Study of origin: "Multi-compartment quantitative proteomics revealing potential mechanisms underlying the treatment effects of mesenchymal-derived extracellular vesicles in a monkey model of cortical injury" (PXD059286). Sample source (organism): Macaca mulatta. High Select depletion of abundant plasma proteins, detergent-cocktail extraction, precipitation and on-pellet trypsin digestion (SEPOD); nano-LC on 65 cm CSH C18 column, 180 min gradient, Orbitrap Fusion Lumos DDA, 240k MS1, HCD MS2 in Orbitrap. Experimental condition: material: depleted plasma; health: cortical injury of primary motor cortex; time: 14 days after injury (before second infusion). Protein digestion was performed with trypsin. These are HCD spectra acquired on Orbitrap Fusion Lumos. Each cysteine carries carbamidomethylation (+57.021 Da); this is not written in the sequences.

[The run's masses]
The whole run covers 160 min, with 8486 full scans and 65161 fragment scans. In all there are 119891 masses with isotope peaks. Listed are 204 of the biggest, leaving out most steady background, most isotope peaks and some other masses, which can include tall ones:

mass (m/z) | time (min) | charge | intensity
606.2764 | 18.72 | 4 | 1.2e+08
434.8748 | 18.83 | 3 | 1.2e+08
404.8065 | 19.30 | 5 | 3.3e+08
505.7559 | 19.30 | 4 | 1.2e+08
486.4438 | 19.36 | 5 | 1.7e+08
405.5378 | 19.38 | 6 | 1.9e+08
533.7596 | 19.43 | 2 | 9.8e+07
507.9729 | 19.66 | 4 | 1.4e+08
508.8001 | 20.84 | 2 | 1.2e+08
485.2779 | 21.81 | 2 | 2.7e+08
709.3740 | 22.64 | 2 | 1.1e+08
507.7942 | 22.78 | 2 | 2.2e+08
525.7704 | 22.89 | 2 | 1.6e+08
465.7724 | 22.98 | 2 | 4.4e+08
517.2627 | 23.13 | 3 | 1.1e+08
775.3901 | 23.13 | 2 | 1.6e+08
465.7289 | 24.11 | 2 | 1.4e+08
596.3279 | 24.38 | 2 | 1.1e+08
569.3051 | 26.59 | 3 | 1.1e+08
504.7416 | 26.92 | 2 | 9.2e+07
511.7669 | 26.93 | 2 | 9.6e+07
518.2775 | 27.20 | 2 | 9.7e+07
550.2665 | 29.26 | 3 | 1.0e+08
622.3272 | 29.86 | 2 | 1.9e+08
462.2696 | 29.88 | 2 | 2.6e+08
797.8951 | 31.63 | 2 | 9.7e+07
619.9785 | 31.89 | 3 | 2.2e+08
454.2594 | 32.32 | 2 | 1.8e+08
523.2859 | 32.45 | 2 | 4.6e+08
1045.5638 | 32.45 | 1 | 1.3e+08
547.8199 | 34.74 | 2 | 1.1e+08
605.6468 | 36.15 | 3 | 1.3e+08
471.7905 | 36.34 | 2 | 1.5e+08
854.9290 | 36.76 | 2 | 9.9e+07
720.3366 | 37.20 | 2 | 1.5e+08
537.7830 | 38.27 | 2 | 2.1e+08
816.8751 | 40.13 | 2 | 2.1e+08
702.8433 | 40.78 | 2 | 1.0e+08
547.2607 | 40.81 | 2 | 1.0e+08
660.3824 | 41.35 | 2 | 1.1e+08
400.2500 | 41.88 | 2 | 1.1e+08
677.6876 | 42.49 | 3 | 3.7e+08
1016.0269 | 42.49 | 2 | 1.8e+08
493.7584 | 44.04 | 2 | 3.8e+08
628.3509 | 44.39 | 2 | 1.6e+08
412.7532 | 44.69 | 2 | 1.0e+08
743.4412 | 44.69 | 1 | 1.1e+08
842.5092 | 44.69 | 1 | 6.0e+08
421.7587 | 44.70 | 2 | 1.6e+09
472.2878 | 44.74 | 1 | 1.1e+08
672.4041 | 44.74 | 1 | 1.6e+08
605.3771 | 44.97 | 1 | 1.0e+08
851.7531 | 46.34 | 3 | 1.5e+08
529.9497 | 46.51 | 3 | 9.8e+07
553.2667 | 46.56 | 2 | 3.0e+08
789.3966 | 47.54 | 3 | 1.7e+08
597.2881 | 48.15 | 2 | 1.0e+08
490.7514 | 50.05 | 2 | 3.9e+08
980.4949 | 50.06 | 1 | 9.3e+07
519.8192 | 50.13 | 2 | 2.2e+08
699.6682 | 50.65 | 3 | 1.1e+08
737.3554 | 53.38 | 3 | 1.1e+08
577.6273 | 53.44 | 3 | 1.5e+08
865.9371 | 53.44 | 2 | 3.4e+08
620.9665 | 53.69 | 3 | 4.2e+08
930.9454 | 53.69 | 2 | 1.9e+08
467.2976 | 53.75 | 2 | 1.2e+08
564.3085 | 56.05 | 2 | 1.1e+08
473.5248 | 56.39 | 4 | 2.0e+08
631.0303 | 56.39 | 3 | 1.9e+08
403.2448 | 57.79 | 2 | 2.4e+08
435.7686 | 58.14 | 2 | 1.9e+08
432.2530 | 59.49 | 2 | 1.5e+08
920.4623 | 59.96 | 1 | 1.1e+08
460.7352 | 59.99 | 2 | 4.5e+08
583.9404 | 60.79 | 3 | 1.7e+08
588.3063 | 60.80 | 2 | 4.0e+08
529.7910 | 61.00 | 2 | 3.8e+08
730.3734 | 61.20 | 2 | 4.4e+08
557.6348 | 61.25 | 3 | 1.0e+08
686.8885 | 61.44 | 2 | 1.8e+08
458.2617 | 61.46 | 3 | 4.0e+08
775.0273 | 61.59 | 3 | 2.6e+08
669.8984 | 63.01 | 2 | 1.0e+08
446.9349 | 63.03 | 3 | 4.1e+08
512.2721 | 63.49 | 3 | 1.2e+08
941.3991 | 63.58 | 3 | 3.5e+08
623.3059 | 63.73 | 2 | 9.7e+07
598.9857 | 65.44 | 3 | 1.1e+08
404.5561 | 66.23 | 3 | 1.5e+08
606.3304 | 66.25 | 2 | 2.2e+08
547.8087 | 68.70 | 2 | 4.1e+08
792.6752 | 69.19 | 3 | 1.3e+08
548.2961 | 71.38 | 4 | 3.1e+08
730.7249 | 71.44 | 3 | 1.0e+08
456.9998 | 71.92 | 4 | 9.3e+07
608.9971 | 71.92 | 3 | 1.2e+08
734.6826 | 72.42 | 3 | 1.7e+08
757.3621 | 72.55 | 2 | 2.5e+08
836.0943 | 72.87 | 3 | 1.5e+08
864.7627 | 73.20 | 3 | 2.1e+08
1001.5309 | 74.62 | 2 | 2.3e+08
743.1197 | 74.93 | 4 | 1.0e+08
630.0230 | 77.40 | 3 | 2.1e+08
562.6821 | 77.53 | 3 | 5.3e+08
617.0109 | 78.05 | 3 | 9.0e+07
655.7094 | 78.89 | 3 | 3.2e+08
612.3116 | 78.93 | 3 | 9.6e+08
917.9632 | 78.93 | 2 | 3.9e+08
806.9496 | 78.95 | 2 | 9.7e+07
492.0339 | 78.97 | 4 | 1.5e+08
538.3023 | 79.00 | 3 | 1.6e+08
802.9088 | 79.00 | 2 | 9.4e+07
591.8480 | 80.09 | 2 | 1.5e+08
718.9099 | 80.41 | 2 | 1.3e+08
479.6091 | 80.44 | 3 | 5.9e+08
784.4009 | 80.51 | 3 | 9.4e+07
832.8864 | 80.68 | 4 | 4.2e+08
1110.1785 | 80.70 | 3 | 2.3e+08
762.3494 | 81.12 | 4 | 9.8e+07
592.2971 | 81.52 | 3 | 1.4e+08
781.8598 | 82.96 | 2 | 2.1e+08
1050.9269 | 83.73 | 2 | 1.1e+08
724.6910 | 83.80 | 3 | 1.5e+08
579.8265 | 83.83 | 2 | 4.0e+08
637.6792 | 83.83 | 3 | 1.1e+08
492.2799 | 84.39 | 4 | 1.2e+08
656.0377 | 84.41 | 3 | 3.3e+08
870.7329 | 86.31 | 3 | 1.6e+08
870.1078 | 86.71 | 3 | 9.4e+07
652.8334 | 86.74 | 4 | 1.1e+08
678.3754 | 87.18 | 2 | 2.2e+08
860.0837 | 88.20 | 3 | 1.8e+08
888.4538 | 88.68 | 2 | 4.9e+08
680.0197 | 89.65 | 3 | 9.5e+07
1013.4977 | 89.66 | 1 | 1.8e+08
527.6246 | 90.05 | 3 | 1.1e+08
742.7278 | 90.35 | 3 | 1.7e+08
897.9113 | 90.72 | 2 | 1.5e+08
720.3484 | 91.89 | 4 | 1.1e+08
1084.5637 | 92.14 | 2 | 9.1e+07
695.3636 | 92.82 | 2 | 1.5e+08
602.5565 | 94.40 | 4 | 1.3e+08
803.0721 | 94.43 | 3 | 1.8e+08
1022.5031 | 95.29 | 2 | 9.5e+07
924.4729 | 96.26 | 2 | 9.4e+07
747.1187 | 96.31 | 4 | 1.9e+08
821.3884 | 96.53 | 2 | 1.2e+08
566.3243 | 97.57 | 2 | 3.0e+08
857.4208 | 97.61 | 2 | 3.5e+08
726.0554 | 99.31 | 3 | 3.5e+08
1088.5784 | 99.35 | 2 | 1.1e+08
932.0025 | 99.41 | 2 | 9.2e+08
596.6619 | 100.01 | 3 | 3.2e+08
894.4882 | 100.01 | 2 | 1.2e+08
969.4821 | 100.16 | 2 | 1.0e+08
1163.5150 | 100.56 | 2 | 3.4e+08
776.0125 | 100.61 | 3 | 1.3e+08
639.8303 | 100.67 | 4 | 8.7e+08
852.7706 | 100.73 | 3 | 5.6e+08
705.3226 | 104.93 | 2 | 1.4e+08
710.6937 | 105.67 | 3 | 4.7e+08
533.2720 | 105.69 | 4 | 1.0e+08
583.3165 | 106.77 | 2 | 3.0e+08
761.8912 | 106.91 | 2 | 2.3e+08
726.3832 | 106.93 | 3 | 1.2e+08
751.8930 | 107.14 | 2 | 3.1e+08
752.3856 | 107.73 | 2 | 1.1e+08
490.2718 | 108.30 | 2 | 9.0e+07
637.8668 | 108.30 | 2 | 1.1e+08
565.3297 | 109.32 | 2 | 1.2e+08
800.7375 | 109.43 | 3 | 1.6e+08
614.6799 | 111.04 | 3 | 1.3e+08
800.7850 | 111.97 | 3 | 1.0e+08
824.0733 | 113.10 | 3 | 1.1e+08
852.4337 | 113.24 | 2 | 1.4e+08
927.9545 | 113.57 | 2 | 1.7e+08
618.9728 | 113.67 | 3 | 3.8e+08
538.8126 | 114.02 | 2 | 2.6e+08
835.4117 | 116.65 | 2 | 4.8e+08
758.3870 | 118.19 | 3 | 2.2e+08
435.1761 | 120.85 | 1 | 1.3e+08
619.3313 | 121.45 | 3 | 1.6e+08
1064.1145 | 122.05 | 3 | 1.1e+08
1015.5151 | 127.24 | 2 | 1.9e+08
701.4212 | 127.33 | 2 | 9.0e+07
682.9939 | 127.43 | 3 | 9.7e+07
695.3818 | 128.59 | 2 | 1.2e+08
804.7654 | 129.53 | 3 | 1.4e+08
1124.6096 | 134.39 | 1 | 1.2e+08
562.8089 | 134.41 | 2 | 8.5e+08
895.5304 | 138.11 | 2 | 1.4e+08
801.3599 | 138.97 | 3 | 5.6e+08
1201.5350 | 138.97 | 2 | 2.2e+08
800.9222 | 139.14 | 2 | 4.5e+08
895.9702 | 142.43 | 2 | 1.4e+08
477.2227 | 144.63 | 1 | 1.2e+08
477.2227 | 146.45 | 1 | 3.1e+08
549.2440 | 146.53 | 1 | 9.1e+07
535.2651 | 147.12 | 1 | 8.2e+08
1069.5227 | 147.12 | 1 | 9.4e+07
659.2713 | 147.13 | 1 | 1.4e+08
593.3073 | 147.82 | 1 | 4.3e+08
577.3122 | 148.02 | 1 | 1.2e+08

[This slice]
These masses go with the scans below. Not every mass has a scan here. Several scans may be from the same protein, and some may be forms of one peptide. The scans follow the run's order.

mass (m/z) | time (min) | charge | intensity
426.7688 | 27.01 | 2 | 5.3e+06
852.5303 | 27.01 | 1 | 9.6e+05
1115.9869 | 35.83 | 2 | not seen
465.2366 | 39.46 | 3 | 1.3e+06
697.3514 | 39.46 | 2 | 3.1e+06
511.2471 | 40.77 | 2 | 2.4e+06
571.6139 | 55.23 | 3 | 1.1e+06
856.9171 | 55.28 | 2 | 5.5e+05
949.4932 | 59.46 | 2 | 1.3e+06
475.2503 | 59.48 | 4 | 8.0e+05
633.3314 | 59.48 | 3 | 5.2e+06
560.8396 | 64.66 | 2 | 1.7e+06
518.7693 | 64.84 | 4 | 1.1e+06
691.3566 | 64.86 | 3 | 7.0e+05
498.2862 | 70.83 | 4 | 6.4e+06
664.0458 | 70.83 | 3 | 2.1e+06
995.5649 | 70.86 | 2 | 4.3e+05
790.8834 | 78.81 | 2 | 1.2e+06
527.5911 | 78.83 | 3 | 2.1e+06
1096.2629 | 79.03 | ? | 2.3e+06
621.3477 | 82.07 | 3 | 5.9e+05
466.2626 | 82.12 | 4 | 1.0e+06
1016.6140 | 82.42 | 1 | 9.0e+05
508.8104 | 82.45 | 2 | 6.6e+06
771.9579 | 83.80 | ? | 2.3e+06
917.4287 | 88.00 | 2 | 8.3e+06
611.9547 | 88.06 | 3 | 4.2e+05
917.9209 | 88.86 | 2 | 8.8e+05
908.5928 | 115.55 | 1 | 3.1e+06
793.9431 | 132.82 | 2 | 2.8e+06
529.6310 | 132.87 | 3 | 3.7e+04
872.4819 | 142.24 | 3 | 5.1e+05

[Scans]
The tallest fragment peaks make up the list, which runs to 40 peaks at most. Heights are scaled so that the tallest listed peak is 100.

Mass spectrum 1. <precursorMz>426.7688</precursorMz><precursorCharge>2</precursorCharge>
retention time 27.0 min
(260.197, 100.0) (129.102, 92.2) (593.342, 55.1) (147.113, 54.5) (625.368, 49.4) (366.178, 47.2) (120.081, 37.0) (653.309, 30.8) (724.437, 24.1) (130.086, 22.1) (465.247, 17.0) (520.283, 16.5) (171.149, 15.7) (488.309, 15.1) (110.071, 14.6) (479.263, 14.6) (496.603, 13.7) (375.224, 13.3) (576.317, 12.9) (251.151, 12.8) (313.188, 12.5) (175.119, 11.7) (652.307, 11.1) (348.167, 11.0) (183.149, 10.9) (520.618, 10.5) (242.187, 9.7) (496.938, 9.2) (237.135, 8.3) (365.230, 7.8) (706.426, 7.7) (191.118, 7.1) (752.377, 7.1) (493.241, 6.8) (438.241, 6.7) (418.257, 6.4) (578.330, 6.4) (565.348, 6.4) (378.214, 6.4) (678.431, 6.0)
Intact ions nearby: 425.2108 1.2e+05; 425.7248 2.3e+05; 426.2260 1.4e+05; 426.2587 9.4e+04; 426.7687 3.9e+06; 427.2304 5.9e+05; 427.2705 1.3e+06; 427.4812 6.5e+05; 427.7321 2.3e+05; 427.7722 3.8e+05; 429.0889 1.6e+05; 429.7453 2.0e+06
Peak labels: 147.113 y1 | 260.197 y2 | 375.224 y3 | 488.309 y4 | 625.368 y5 | 313.188 y5 2+ | 724.437 y6 | 365.230 b3 | 593.342 b5 | 706.426 b6 | 129.102 y1-H2O | 130.086 y1-NH3 | 242.187 y2-H2O | 576.317 b5-NH3 | 565.348 a5 | 678.431 a6 | 418.257 p-NH3 2+ | 237.135 internal VH | 251.151 internal HL | 366.178 internal HLD | 465.247 internal VHLD | 479.263 internal HLDI | 110.071 imm(H)
Match: KVHLDIK
Est. probability: 99%
Also possible: nothing close

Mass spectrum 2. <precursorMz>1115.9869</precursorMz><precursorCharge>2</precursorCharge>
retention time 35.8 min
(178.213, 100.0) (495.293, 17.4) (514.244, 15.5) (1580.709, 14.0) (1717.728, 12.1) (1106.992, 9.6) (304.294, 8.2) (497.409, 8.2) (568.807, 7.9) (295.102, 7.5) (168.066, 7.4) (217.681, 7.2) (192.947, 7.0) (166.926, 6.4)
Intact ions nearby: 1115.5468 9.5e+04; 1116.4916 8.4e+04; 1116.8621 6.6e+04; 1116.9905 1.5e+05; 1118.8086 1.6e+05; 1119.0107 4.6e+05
Peak labels: 495.293 y4 | 1717.728 y14 | 514.244 b5 | 1106.992 p-H2O 2+
Match: GTFAHHDFSAEYEEDGKYK
Est. probability: 60%
Also possible: nothing close

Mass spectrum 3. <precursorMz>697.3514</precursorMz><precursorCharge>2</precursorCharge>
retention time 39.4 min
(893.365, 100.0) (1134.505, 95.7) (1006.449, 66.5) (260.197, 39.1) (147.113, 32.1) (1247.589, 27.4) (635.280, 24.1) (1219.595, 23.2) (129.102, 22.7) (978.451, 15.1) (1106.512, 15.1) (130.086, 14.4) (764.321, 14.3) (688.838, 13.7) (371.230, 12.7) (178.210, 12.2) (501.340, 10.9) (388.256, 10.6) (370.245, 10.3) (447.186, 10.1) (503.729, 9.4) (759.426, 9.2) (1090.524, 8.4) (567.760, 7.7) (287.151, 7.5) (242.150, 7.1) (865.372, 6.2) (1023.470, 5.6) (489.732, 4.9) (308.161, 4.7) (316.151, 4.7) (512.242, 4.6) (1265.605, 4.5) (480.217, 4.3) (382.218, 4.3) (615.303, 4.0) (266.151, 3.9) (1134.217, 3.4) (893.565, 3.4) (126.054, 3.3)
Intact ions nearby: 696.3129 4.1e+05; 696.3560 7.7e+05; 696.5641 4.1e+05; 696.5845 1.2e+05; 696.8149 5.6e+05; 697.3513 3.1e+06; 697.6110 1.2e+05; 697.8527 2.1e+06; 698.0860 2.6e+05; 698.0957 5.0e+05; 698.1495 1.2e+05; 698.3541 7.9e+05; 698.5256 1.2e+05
Peak labels: 147.113 y1 | 260.197 y2 | 388.256 y3 | 501.340 y4 | 759.426 y6 | 1090.524 y9 | 635.280 b5 | 764.321 b6 | 893.365 b7 | 447.186 b7 2+ | 1006.449 b8 | 503.729 b8 2+ | 1134.505 b9 | 567.760 b9 2+ | 1247.589 b10 | 129.102 y1-H2O | 130.086 y1-NH3 | 370.245 y3-H2O | 371.230 y3-NH3 | 287.151 b2-NH3 | 865.372 a7 | 978.451 a8 | 1106.512 a9 | 1219.595 a10 | 688.838 p-NH3 2+ | 242.150 internal IQ
Match: FRESDEEIQIK
Est. probability: 99%
Also possible: nothing close

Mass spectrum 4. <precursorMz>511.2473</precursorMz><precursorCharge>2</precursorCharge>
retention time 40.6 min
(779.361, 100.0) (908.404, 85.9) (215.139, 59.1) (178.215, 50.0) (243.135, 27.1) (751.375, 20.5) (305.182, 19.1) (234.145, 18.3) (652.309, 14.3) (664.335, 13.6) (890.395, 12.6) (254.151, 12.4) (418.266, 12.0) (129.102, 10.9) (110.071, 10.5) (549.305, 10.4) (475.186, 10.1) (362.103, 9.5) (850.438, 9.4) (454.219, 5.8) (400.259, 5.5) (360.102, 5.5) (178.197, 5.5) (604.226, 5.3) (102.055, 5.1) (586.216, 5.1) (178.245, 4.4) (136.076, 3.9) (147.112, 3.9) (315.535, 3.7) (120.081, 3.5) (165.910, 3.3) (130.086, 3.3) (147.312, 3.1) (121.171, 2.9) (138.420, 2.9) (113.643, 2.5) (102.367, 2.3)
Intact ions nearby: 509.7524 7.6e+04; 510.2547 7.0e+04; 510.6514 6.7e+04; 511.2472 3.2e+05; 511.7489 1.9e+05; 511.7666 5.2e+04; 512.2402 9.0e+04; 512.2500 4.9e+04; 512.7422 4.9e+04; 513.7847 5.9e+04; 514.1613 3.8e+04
Peak labels: 147.112 y1 | 234.145 y2 | 305.182 y3 | 418.266 y4 | 549.305 y5 | 664.335 y6 | 779.361 y7 | 908.404 y8 | 243.135 b2 | 604.226 b5 | 129.102 y1-H2O | 130.086 y1-NH3 | 400.259 y4-H2O | 890.395 y8-H2O | 586.216 b5-H2O | 215.139 a2 | 360.102 internal EDD | 362.103 internal DDM | 475.186 internal DDML | 102.055 imm(E)
Match: IEDDMLASK
Est. probability: 99%
Also possible: nothing close

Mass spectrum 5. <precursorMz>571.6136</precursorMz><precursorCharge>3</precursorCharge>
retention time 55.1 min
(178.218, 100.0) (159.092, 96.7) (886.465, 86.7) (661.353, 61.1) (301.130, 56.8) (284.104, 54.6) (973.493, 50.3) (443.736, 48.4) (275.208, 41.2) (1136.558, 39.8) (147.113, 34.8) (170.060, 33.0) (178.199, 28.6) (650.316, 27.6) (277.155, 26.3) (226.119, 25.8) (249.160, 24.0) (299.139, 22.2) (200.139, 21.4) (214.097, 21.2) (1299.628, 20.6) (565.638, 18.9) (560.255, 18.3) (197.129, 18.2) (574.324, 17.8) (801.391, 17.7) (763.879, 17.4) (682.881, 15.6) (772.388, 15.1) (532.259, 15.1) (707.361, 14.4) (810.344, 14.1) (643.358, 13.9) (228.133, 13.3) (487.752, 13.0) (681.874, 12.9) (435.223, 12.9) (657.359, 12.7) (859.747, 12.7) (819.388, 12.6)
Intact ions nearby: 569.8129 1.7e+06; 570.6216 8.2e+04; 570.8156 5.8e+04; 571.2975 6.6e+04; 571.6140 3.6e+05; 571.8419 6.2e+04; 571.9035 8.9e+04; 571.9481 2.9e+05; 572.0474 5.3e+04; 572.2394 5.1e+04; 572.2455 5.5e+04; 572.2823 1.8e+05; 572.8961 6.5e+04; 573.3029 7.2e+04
Peak labels: 147.113 y1 | 275.208 y2 | 574.324 y5 | 661.353 y6 | 886.465 y8 | 443.736 y8 2+ | 973.493 y9 | 1136.558 y10 | 1299.628 y11 | 650.316 y11 2+ | 763.879 y13 2+ | 301.130 b2 | 772.388 y7-NH3 | 435.223 y8-NH3 2+ | 284.104 b2-NH3 | 560.255 b4-NH3 | 810.344 b6-NH3 | 200.139 internal NI-CO | 226.119 internal PQ | 228.133 internal NI | 249.160 internal IY-CO | 277.155 internal IY | 159.092 imm(W)
Match: WNIYYSPQSSPDKK
Est. probability: 99%
Also possible: nothing close

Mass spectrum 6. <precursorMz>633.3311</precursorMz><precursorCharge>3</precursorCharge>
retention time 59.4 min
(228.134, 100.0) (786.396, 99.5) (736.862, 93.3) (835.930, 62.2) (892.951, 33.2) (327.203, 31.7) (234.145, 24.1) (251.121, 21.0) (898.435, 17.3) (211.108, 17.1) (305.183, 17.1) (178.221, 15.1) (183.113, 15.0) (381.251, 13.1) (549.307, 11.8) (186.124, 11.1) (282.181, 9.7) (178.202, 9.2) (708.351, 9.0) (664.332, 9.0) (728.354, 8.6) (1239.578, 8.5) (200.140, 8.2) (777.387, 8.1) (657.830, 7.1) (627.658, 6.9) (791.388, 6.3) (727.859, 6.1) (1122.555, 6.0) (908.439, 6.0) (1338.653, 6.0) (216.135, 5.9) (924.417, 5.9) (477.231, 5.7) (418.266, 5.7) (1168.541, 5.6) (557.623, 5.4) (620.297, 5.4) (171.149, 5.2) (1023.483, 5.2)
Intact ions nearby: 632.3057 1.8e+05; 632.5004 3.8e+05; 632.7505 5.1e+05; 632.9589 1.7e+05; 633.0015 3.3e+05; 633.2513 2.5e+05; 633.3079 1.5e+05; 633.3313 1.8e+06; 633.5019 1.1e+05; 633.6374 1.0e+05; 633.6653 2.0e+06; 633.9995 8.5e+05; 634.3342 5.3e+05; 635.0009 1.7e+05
Compared with scan 4, the neutral mass is about 876.49 Da heavier. The peaks in common include that scan's y2, y3, y4, y5 and y6.
Peak labels: 234.145 y2 | 305.183 y3 | 418.266 y4 | 549.307 y5 | 664.332 y6 | 657.830 y11 2+ | 708.351 y12 2+ | 736.862 y13 2+ | 786.396 y14 2+ | 835.930 y15 2+ | 557.623 y15 3+ | 892.951 y16 2+ | 228.134 b2 | 327.203 b3 | 216.135 y2-H2O | 727.859 y13-H2O 2+ | 728.354 y13-NH3 2+ | 777.387 y14-H2O 2+ | 211.108 b2-NH3 | 200.140 a2 | 627.658 p-NH3 3+
Match: LNVVGTHRIEDDMLASK
Est. probability: 99%
Also possible: nothing close

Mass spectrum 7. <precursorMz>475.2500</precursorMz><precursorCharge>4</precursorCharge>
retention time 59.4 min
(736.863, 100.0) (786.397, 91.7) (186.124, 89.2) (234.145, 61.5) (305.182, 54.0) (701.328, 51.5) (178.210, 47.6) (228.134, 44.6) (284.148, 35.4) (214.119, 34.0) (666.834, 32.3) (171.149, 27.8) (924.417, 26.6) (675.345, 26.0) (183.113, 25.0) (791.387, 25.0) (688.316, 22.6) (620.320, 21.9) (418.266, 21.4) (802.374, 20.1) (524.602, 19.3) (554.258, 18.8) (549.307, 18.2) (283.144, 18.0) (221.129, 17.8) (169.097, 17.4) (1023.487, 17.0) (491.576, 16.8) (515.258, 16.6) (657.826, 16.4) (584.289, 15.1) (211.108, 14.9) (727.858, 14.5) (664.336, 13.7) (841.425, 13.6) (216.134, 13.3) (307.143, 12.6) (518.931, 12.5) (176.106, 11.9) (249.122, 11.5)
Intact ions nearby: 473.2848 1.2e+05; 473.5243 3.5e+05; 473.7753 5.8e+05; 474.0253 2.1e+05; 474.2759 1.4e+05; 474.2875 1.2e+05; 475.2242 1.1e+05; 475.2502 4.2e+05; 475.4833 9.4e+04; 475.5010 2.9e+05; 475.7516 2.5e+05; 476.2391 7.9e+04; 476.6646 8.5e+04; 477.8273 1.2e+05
The same neutral mass as scan 6, in a different charge state and at about the same time. Shared peaks include that scan's y2, y3, y4, y5, y6, y11 2+, y13 2+ and y14 2+.
Peak labels: 234.145 y2 | 305.182 y3 | 418.266 y4 | 549.307 y5 | 664.336 y6 | 657.826 y11 2+ | 736.863 y13 2+ | 491.576 y13 3+ | 786.397 y14 2+ | 524.602 y14 3+ | 228.134 b2 | 675.345 b12 2+ | 216.134 y2-H2O | 727.858 y13-H2O 2+ | 211.108 b2-NH3 | 666.834 b12-NH3 2+ | 186.124 internal NV-CO | 214.119 internal NV
Match: LNVVGTHRIEDDMLASK
Est. probability: 99%
Also possible: nothing close

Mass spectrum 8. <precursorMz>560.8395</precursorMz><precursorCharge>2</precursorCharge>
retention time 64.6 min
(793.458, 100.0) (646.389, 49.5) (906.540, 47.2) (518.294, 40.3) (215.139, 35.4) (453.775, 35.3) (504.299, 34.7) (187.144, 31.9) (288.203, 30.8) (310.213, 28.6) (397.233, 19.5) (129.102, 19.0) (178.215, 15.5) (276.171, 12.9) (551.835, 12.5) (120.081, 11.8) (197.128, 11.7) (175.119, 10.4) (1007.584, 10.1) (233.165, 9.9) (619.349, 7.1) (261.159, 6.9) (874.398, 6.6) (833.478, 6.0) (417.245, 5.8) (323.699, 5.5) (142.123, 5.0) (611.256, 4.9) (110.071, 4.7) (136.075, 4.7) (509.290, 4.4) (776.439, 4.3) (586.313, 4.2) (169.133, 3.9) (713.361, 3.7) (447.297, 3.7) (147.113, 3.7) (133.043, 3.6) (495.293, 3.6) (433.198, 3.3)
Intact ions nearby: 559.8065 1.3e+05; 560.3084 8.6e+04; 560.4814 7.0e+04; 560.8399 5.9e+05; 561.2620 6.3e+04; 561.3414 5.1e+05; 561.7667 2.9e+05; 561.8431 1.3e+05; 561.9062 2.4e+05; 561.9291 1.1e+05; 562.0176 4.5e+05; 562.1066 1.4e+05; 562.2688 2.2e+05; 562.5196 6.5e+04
Peak labels: 175.119 y1 | 288.203 y2 | 417.245 y3 | 518.294 y4 | 646.389 y5 | 323.699 y5 2+ | 793.458 y6 | 397.233 y6 2+ | 906.540 y7 | 453.775 y7 2+ | 1007.584 y8 | 504.299 y8 2+ | 215.139 b2 | 833.478 b7 | 495.293 y8-H2O 2+ | 197.128 b2-H2O | 310.213 b3-H2O | 187.144 a2 | 551.835 p-H2O 2+ | 233.165 internal IF-CO | 261.159 internal IF | 276.171 internal FK | 120.081 imm(F)
Match: LTIFKTELR
Est. probability: 99%
Also possible: nothing close

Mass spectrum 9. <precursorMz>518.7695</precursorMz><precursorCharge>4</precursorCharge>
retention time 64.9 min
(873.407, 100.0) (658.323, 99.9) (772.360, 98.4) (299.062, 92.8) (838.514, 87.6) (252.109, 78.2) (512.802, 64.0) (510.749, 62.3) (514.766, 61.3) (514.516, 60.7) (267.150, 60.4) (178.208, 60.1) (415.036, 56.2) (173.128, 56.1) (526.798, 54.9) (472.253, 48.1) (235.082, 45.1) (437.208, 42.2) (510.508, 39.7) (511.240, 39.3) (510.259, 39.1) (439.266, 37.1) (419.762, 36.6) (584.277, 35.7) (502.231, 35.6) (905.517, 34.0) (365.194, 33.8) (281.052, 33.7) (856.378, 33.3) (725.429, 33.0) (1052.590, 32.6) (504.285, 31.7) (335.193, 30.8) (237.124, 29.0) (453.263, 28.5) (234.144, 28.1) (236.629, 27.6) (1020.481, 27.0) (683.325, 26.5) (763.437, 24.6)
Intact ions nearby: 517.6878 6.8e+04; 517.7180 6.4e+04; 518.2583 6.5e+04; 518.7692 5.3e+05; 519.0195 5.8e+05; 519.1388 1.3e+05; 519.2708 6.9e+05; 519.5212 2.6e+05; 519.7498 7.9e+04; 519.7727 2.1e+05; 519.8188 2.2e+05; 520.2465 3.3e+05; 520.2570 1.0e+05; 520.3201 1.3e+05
Peak labels: 234.144 y2 | 335.193 y3 | 472.253 y4 | 236.629 y4 2+ | 658.323 y6 | 772.360 y7 | 873.407 y8 | 437.208 y8 2+ | 1020.481 y9 | 584.277 y10 2+ | 252.109 b2 | 365.194 b3 | 905.517 b8 | 453.263 b8 2+ | 1052.590 b9 | 526.798 b9 2+ | 856.378 y8-NH3 | 502.231 y9-NH3 2+ | 235.082 b2-NH3 | 514.516 p-NH3 4+ | 514.766 p-NH3 4+ M+1
Match: NHLKLEGLFFTNGEHTSK
Est. probability: 99%
Also possible: nothing close

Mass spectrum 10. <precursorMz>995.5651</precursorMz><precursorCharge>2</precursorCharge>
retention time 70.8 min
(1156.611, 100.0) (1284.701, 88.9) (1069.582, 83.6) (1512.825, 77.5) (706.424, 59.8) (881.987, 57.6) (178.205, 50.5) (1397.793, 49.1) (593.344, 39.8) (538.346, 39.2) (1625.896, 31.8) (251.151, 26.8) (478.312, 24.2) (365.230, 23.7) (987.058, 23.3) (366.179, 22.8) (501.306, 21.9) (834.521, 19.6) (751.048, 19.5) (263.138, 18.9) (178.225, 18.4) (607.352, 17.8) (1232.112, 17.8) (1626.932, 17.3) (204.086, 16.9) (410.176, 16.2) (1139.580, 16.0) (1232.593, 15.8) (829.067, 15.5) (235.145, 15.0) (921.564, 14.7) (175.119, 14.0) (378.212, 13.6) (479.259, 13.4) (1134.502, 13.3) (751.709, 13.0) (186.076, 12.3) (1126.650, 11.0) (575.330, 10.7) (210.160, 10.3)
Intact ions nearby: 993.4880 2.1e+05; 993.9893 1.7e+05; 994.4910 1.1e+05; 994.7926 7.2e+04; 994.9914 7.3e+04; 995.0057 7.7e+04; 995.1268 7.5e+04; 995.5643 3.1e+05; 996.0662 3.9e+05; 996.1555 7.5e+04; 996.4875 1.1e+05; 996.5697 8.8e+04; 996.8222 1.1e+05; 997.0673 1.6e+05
Compared with scan 1, this peptide measures about 1137.59 Da heavier. Shared peaks include scan 1's b3, b5 and b6. Moved by the same mass, divided by the ion's charge: scan 1's y1 to 1284.701 (y11 here), y2 to 1397.793 (y12 here), y3 to 1512.825 (y13 here), y4 to 1625.896 (y14 here), y5 2+ to 881.987 (y15 2+ here).
Peak labels: 175.119 y1 | 538.346 y4 | 1069.582 y9 | 1156.611 y10 | 1284.701 y11 | 1397.793 y12 | 1512.825 y13 | 1625.896 y14 | 881.987 y15 2+ | 365.230 b3 | 478.312 b4 | 593.344 b5 | 706.424 b6 | 834.521 b7 | 921.564 b8 | 1139.580 y10-NH3 | 210.160 b2-H2O | 575.330 b5-H2O | 987.058 p-NH3 2+ | 251.151 internal HL | 366.179 internal HLD | 479.259 internal HLDI
Match: KVHLDIKSPAFTDLHLR
Est. probability: 99%
Also possible: nothing close

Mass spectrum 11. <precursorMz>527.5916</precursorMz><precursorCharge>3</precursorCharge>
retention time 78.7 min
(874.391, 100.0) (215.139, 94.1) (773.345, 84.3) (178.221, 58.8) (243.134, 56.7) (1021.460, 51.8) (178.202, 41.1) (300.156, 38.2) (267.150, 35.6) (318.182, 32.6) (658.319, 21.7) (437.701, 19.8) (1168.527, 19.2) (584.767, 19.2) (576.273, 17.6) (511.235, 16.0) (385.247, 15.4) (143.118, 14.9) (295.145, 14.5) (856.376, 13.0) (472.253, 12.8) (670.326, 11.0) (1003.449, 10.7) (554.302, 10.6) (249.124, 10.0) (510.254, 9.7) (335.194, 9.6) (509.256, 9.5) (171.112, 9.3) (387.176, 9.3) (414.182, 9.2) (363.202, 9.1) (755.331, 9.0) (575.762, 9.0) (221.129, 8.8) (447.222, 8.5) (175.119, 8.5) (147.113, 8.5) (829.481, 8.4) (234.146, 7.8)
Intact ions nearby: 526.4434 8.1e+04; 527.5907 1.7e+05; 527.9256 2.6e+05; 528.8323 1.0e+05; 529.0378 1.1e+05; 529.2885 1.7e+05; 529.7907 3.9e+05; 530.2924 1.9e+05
Compared with scan 9, the neutral mass is about 491.30 Da lighter. Recurring here: that scan's y2, y3, y4 and y6.
Peak labels: 147.113 y1 | 234.146 y2 | 335.194 y3 | 472.253 y4 | 658.319 y6 | 773.345 y7 | 387.176 y7 2+ | 874.391 y8 | 437.701 y8 2+ | 1021.460 y9 | 511.235 y9 2+ | 1168.527 y10 | 584.767 y10 2+ | 243.134 b2 | 300.156 b3 | 755.331 y7-H2O | 856.376 y8-H2O | 1003.449 y9-H2O | 575.762 y10-H2O 2+ | 215.139 a2 | 143.118 internal GL-CO | 171.112 internal GL | 221.129 internal FT-CO | 249.124 internal FT | 267.150 internal FF-CO | 295.145 internal FF | 318.182 internal GLF | 447.222 internal EGLF
Match: LEGLFFTN[+0.9840]GEHTSK
Est. probability: 99%
Also possible: nothing close

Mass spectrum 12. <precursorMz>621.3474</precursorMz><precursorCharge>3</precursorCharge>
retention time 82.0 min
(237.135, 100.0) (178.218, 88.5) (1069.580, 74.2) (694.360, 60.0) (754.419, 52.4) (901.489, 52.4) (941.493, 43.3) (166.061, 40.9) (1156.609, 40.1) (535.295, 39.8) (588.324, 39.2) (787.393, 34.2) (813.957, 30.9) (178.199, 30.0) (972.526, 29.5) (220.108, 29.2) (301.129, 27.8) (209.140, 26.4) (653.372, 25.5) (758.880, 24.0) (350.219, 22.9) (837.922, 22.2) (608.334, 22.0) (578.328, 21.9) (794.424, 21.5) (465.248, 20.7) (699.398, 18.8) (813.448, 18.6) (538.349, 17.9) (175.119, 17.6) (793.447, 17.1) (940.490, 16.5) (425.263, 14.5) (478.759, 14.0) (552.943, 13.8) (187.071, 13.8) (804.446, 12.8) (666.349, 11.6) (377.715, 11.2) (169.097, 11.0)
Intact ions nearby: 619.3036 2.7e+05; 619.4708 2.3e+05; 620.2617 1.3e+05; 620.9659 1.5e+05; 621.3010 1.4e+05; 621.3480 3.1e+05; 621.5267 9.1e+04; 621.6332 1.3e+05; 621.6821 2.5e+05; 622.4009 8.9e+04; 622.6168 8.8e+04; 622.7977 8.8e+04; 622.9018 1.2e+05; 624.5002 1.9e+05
Relative to scan 10, the neutral mass is about 128.10 Da lighter. Shared peaks include scan 10's y1, y4, y9 and y10. Shifted by that mass: that scan's b3 to 237.135 (b2 here), b4 to 350.219 (b3 here), b5 to 465.248 (b4 here), b6 to 578.328 (b5 here).
Peak labels: 175.119 y1 | 425.263 y3 | 538.349 y4 | 653.372 y5 | 754.419 y6 | 377.715 y6 2+ | 901.489 y7 | 972.526 y8 | 1069.580 y9 | 535.295 y9 2+ | 1156.609 y10 | 699.398 y12 2+ | 813.448 y14 2+ | 588.324 y15 3+ | 237.135 b2 | 350.219 b3 | 465.248 b4 | 578.328 b5 | 804.446 y14-H2O 2+ | 209.140 a2 | 169.097 internal PA | 813.957 y14 2+ M+1
Match: VHLDIKSPAFTDLHLR
Est. probability: 99%
Also possible: nothing close

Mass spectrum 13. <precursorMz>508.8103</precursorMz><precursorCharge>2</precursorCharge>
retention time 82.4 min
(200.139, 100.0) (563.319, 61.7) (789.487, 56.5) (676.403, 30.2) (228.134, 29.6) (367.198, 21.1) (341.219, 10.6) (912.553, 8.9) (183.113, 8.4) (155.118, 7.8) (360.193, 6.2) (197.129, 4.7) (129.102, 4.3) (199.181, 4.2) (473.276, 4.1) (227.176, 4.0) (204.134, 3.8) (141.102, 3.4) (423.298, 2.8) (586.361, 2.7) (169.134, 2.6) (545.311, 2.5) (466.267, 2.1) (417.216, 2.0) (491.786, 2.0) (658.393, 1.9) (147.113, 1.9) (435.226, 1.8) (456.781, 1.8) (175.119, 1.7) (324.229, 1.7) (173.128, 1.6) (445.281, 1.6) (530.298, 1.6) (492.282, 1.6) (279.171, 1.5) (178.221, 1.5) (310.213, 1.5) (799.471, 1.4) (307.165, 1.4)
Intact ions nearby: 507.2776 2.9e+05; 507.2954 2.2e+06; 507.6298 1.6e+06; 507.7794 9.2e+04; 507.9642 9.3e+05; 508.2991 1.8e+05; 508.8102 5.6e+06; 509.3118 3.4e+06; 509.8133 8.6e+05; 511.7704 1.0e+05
Peak labels: 147.113 y1 | 204.134 y2 | 367.198 y3 | 466.267 y4 | 563.319 y5 | 676.403 y6 | 789.487 y7 | 228.134 b2 | 341.219 b3 | 129.102 y1-H2O | 200.139 a2 | 169.134 internal PV-CO | 197.129 internal PV | 199.181 internal II-CO | 227.176 internal II | 310.213 internal LPV | 324.229 internal ILP | 360.193 internal PVY | 417.216 internal PVYG | 423.298 internal ILPV | 473.276 internal LPVY
Match: NIILPVYGK
Est. probability: 99%
Also possible: nothing close

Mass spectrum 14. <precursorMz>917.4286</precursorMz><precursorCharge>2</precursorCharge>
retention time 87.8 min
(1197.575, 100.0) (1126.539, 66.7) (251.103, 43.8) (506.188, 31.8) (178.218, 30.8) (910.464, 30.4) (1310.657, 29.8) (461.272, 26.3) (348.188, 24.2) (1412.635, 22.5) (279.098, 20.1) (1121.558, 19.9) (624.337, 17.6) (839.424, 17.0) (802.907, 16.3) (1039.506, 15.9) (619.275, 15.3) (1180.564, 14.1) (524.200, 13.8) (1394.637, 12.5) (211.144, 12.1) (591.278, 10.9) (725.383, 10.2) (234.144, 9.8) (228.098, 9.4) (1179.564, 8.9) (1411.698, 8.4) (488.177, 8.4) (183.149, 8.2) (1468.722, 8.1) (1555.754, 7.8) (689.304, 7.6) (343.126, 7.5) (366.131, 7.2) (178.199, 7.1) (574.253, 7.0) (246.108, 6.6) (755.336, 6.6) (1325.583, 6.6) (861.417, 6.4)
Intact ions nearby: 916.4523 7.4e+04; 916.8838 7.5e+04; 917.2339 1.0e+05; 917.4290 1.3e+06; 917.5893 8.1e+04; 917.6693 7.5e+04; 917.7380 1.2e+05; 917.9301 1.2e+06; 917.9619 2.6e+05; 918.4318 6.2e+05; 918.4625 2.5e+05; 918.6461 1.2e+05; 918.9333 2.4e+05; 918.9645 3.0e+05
Peak labels: 234.144 y2 | 348.188 y3 | 461.272 y4 | 624.337 y5 | 725.383 y6 | 839.424 y7 | 910.464 y8 | 1039.506 y9 | 1126.539 y10 | 1197.575 y11 | 1310.657 y12 | 1411.698 y13 | 1468.722 y14 | 1555.754 y15 | 279.098 b2 | 366.131 b3 | 524.200 b5 | 1179.564 y11-H2O | 506.188 b5-H2O | 619.275 b6-H2O | 251.103 a2 | 228.098 internal SGT-H2O | 246.108 internal SGT
Match: DYSGTIASEANTYLNSK
Est. probability: 99%
Also possible: nothing close

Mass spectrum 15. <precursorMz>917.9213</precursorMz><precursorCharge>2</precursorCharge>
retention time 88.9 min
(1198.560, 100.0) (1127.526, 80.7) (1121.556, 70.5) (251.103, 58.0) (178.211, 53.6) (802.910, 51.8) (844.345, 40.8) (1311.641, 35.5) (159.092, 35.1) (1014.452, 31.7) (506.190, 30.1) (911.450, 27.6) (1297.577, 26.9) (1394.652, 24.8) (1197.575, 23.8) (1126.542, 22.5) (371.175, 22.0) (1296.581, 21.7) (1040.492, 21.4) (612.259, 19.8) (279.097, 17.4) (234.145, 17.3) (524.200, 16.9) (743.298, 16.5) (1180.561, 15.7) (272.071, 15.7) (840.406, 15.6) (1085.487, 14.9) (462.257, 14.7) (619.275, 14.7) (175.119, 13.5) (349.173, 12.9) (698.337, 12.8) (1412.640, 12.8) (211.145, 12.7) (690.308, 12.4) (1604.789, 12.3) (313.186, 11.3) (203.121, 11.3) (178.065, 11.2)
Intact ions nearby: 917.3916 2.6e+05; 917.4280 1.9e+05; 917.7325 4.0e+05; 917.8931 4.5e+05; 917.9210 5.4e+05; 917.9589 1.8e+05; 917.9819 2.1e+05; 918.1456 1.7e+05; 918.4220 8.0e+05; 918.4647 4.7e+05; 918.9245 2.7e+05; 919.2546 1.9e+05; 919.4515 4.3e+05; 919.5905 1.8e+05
Against scan 14, the neutral mass is about 0.99 Da heavier. Shared peaks include scan 14's b2, b5 and y2. Moved by the same mass: that scan's y3 to 349.173, y4 to 462.257, y7 to 840.406, y8 to 911.450, y9 to 1040.492.
Peak labels: 234.145 y2 | 349.173 y3 | 462.257 y4 | 840.406 y7 | 911.450 y8 | 1040.492 y9 | 1127.526 y10 | 1198.560 y11 | 1311.641 y12 | 279.097 b2 | 524.200 b5 | 1180.561 y11-H2O | 698.337 y13-NH3 2+ | 506.190 b5-H2O | 619.275 b6-H2O | 690.308 b7-H2O | 251.103 a2
Match: DYSGTIASEANTYLN[+0.9840]SK
Est. probability: 99%
Also possible: nothing close

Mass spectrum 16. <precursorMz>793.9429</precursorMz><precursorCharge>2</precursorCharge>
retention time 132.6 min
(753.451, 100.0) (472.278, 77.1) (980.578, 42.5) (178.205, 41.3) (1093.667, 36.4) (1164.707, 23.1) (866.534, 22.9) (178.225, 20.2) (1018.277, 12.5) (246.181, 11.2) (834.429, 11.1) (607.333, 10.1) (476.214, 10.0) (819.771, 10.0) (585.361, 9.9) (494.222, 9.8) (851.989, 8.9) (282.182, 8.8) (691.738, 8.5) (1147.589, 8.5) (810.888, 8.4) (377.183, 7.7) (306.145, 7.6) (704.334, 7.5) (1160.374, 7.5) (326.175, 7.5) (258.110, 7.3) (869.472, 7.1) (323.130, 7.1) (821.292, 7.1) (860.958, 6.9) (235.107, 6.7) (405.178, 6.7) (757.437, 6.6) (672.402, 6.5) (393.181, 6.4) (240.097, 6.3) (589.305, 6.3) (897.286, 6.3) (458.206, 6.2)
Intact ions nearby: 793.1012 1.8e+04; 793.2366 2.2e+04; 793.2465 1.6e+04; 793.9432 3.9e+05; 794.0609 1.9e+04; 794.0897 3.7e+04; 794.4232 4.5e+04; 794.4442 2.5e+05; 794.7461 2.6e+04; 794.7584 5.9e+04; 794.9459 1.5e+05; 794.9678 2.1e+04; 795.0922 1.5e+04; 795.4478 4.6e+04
Peak labels: 246.181 y2 | 472.278 y4 | 585.361 y5 | 753.451 y7 | 866.534 y8 | 980.578 y9 | 1093.667 y10 | 1164.707 y11 | 494.222 b5 | 834.429 b8 | 258.110 b3-H2O | 405.178 b4-H2O | 476.214 b5-H2O | 589.305 b6-H2O | 235.107 internal SF | 282.182 internal LPA | 306.145 internal SFA
Match: TSSFALNLPALPEVK
Est. probability: 99%
Also possible: nothing close

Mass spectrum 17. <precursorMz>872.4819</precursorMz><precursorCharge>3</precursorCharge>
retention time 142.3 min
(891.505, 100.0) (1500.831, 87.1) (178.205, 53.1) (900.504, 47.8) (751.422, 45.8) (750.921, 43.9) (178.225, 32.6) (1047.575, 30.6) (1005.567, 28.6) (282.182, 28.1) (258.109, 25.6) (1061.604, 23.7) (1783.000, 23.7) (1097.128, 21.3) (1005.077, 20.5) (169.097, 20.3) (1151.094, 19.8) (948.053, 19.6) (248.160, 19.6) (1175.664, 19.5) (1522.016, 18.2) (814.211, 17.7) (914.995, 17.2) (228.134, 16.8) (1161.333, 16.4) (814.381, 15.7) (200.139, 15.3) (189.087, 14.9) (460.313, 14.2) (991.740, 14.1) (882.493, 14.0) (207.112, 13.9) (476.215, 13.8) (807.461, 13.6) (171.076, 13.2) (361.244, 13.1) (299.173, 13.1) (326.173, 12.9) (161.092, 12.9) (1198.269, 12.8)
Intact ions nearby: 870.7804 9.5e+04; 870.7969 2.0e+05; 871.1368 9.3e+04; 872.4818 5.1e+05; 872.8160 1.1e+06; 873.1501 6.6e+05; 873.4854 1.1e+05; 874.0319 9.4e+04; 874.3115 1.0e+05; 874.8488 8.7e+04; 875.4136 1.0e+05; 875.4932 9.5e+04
Peak labels: 248.160 y2 | 361.244 y3 | 460.313 y4 | 900.504 y8 | 1047.575 y9 | 1175.664 y10 | 1500.831 y13 | 750.921 y13 2+ | 807.461 y14 2+ | 891.505 y16 2+ | 948.053 y17 2+ | 1005.077 y18 2+ | 1061.604 y19 2+ | 1097.128 y20 2+ | 189.087 b2 | 882.493 y8-H2O | 171.076 b2-H2O | 258.109 b3-H2O | 476.215 b5-H2O | 161.092 a2 | 169.097 internal PA | 200.139 internal LN-CO | 228.134 internal LN | 282.182 internal LPA | 299.173 internal ALN | 326.173 internal PEV | 751.422 y13 2+ M+1
Match: TSSFALNLPALPEVKFPEVDVLTK
Est. probability: 99%
Also possible: nothing close

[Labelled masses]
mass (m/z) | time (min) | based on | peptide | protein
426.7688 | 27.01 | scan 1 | KVHLDIK | APOB
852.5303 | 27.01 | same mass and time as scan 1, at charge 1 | KVHLDIK | APOB
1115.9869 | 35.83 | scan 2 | GTFAHHDFSAEYEEDGKYK (uncertain) | APOB, if the peptide is right
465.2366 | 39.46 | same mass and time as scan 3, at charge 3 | FRESDEEIQIK | APOB
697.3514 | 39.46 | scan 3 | FRESDEEIQIK | APOB
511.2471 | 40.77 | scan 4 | IEDDMLASK | APOB
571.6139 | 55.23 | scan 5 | WNIYYSPQSSPDKK | APOB
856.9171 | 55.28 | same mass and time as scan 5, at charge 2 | WNIYYSPQSSPDKK | APOB
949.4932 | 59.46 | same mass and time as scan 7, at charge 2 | LNVVGTHRIEDDMLASK | APOB
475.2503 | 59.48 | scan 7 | LNVVGTHRIEDDMLASK | APOB
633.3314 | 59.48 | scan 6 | LNVVGTHRIEDDMLASK | APOB
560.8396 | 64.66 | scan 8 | LTIFKTELR | APOB
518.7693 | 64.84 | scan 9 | NHLKLEGLFFTNGEHTSK | APOB
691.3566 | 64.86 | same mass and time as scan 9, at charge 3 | NHLKLEGLFFTNGEHTSK | APOB
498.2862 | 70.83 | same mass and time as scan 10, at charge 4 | KVHLDIKSPAFTDLHLR | APOB
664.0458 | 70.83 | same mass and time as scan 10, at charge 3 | KVHLDIKSPAFTDLHLR | APOB
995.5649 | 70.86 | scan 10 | KVHLDIKSPAFTDLHLR | APOB
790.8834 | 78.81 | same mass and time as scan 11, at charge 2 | LEGLFFTN[+0.9840]GEHTSK | APOB
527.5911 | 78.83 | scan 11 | LEGLFFTN[+0.9840]GEHTSK | APOB
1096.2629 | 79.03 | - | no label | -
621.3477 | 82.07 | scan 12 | VHLDIKSPAFTDLHLR | APOB
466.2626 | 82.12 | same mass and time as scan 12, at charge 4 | VHLDIKSPAFTDLHLR | APOB
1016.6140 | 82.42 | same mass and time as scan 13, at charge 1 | NIILPVYGK | APOB
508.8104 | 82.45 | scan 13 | NIILPVYGK | APOB
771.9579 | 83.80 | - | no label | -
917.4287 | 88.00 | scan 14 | DYSGTIASEANTYLNSK | APOB
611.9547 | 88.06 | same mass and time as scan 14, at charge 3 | DYSGTIASEANTYLNSK | APOB
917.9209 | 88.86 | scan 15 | DYSGTIASEANTYLN[+0.9840]SK | APOB
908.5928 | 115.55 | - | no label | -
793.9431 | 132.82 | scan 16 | TSSFALNLPALPEVK | APOB
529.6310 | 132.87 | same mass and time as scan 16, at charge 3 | TSSFALNLPALPEVK | APOB
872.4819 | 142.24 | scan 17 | TSSFALNLPALPEVKFPEVDVLTK | APOB

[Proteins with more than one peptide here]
- Scans 1, 3, 4, 5, 6, 7, 8, 9, 10, 11, 12, 13, 14, 15, 16 and 17: 14 peptides of Apolipoprotein B-100 (APOB, F7CEU1). These scans cover residues 3504-3520, 3565-3582, 3670-3678, 3772-3795, 3924-3940, 3969-3985 and 4014-4047 of its 4555 residues. Scan 2 may belong here too.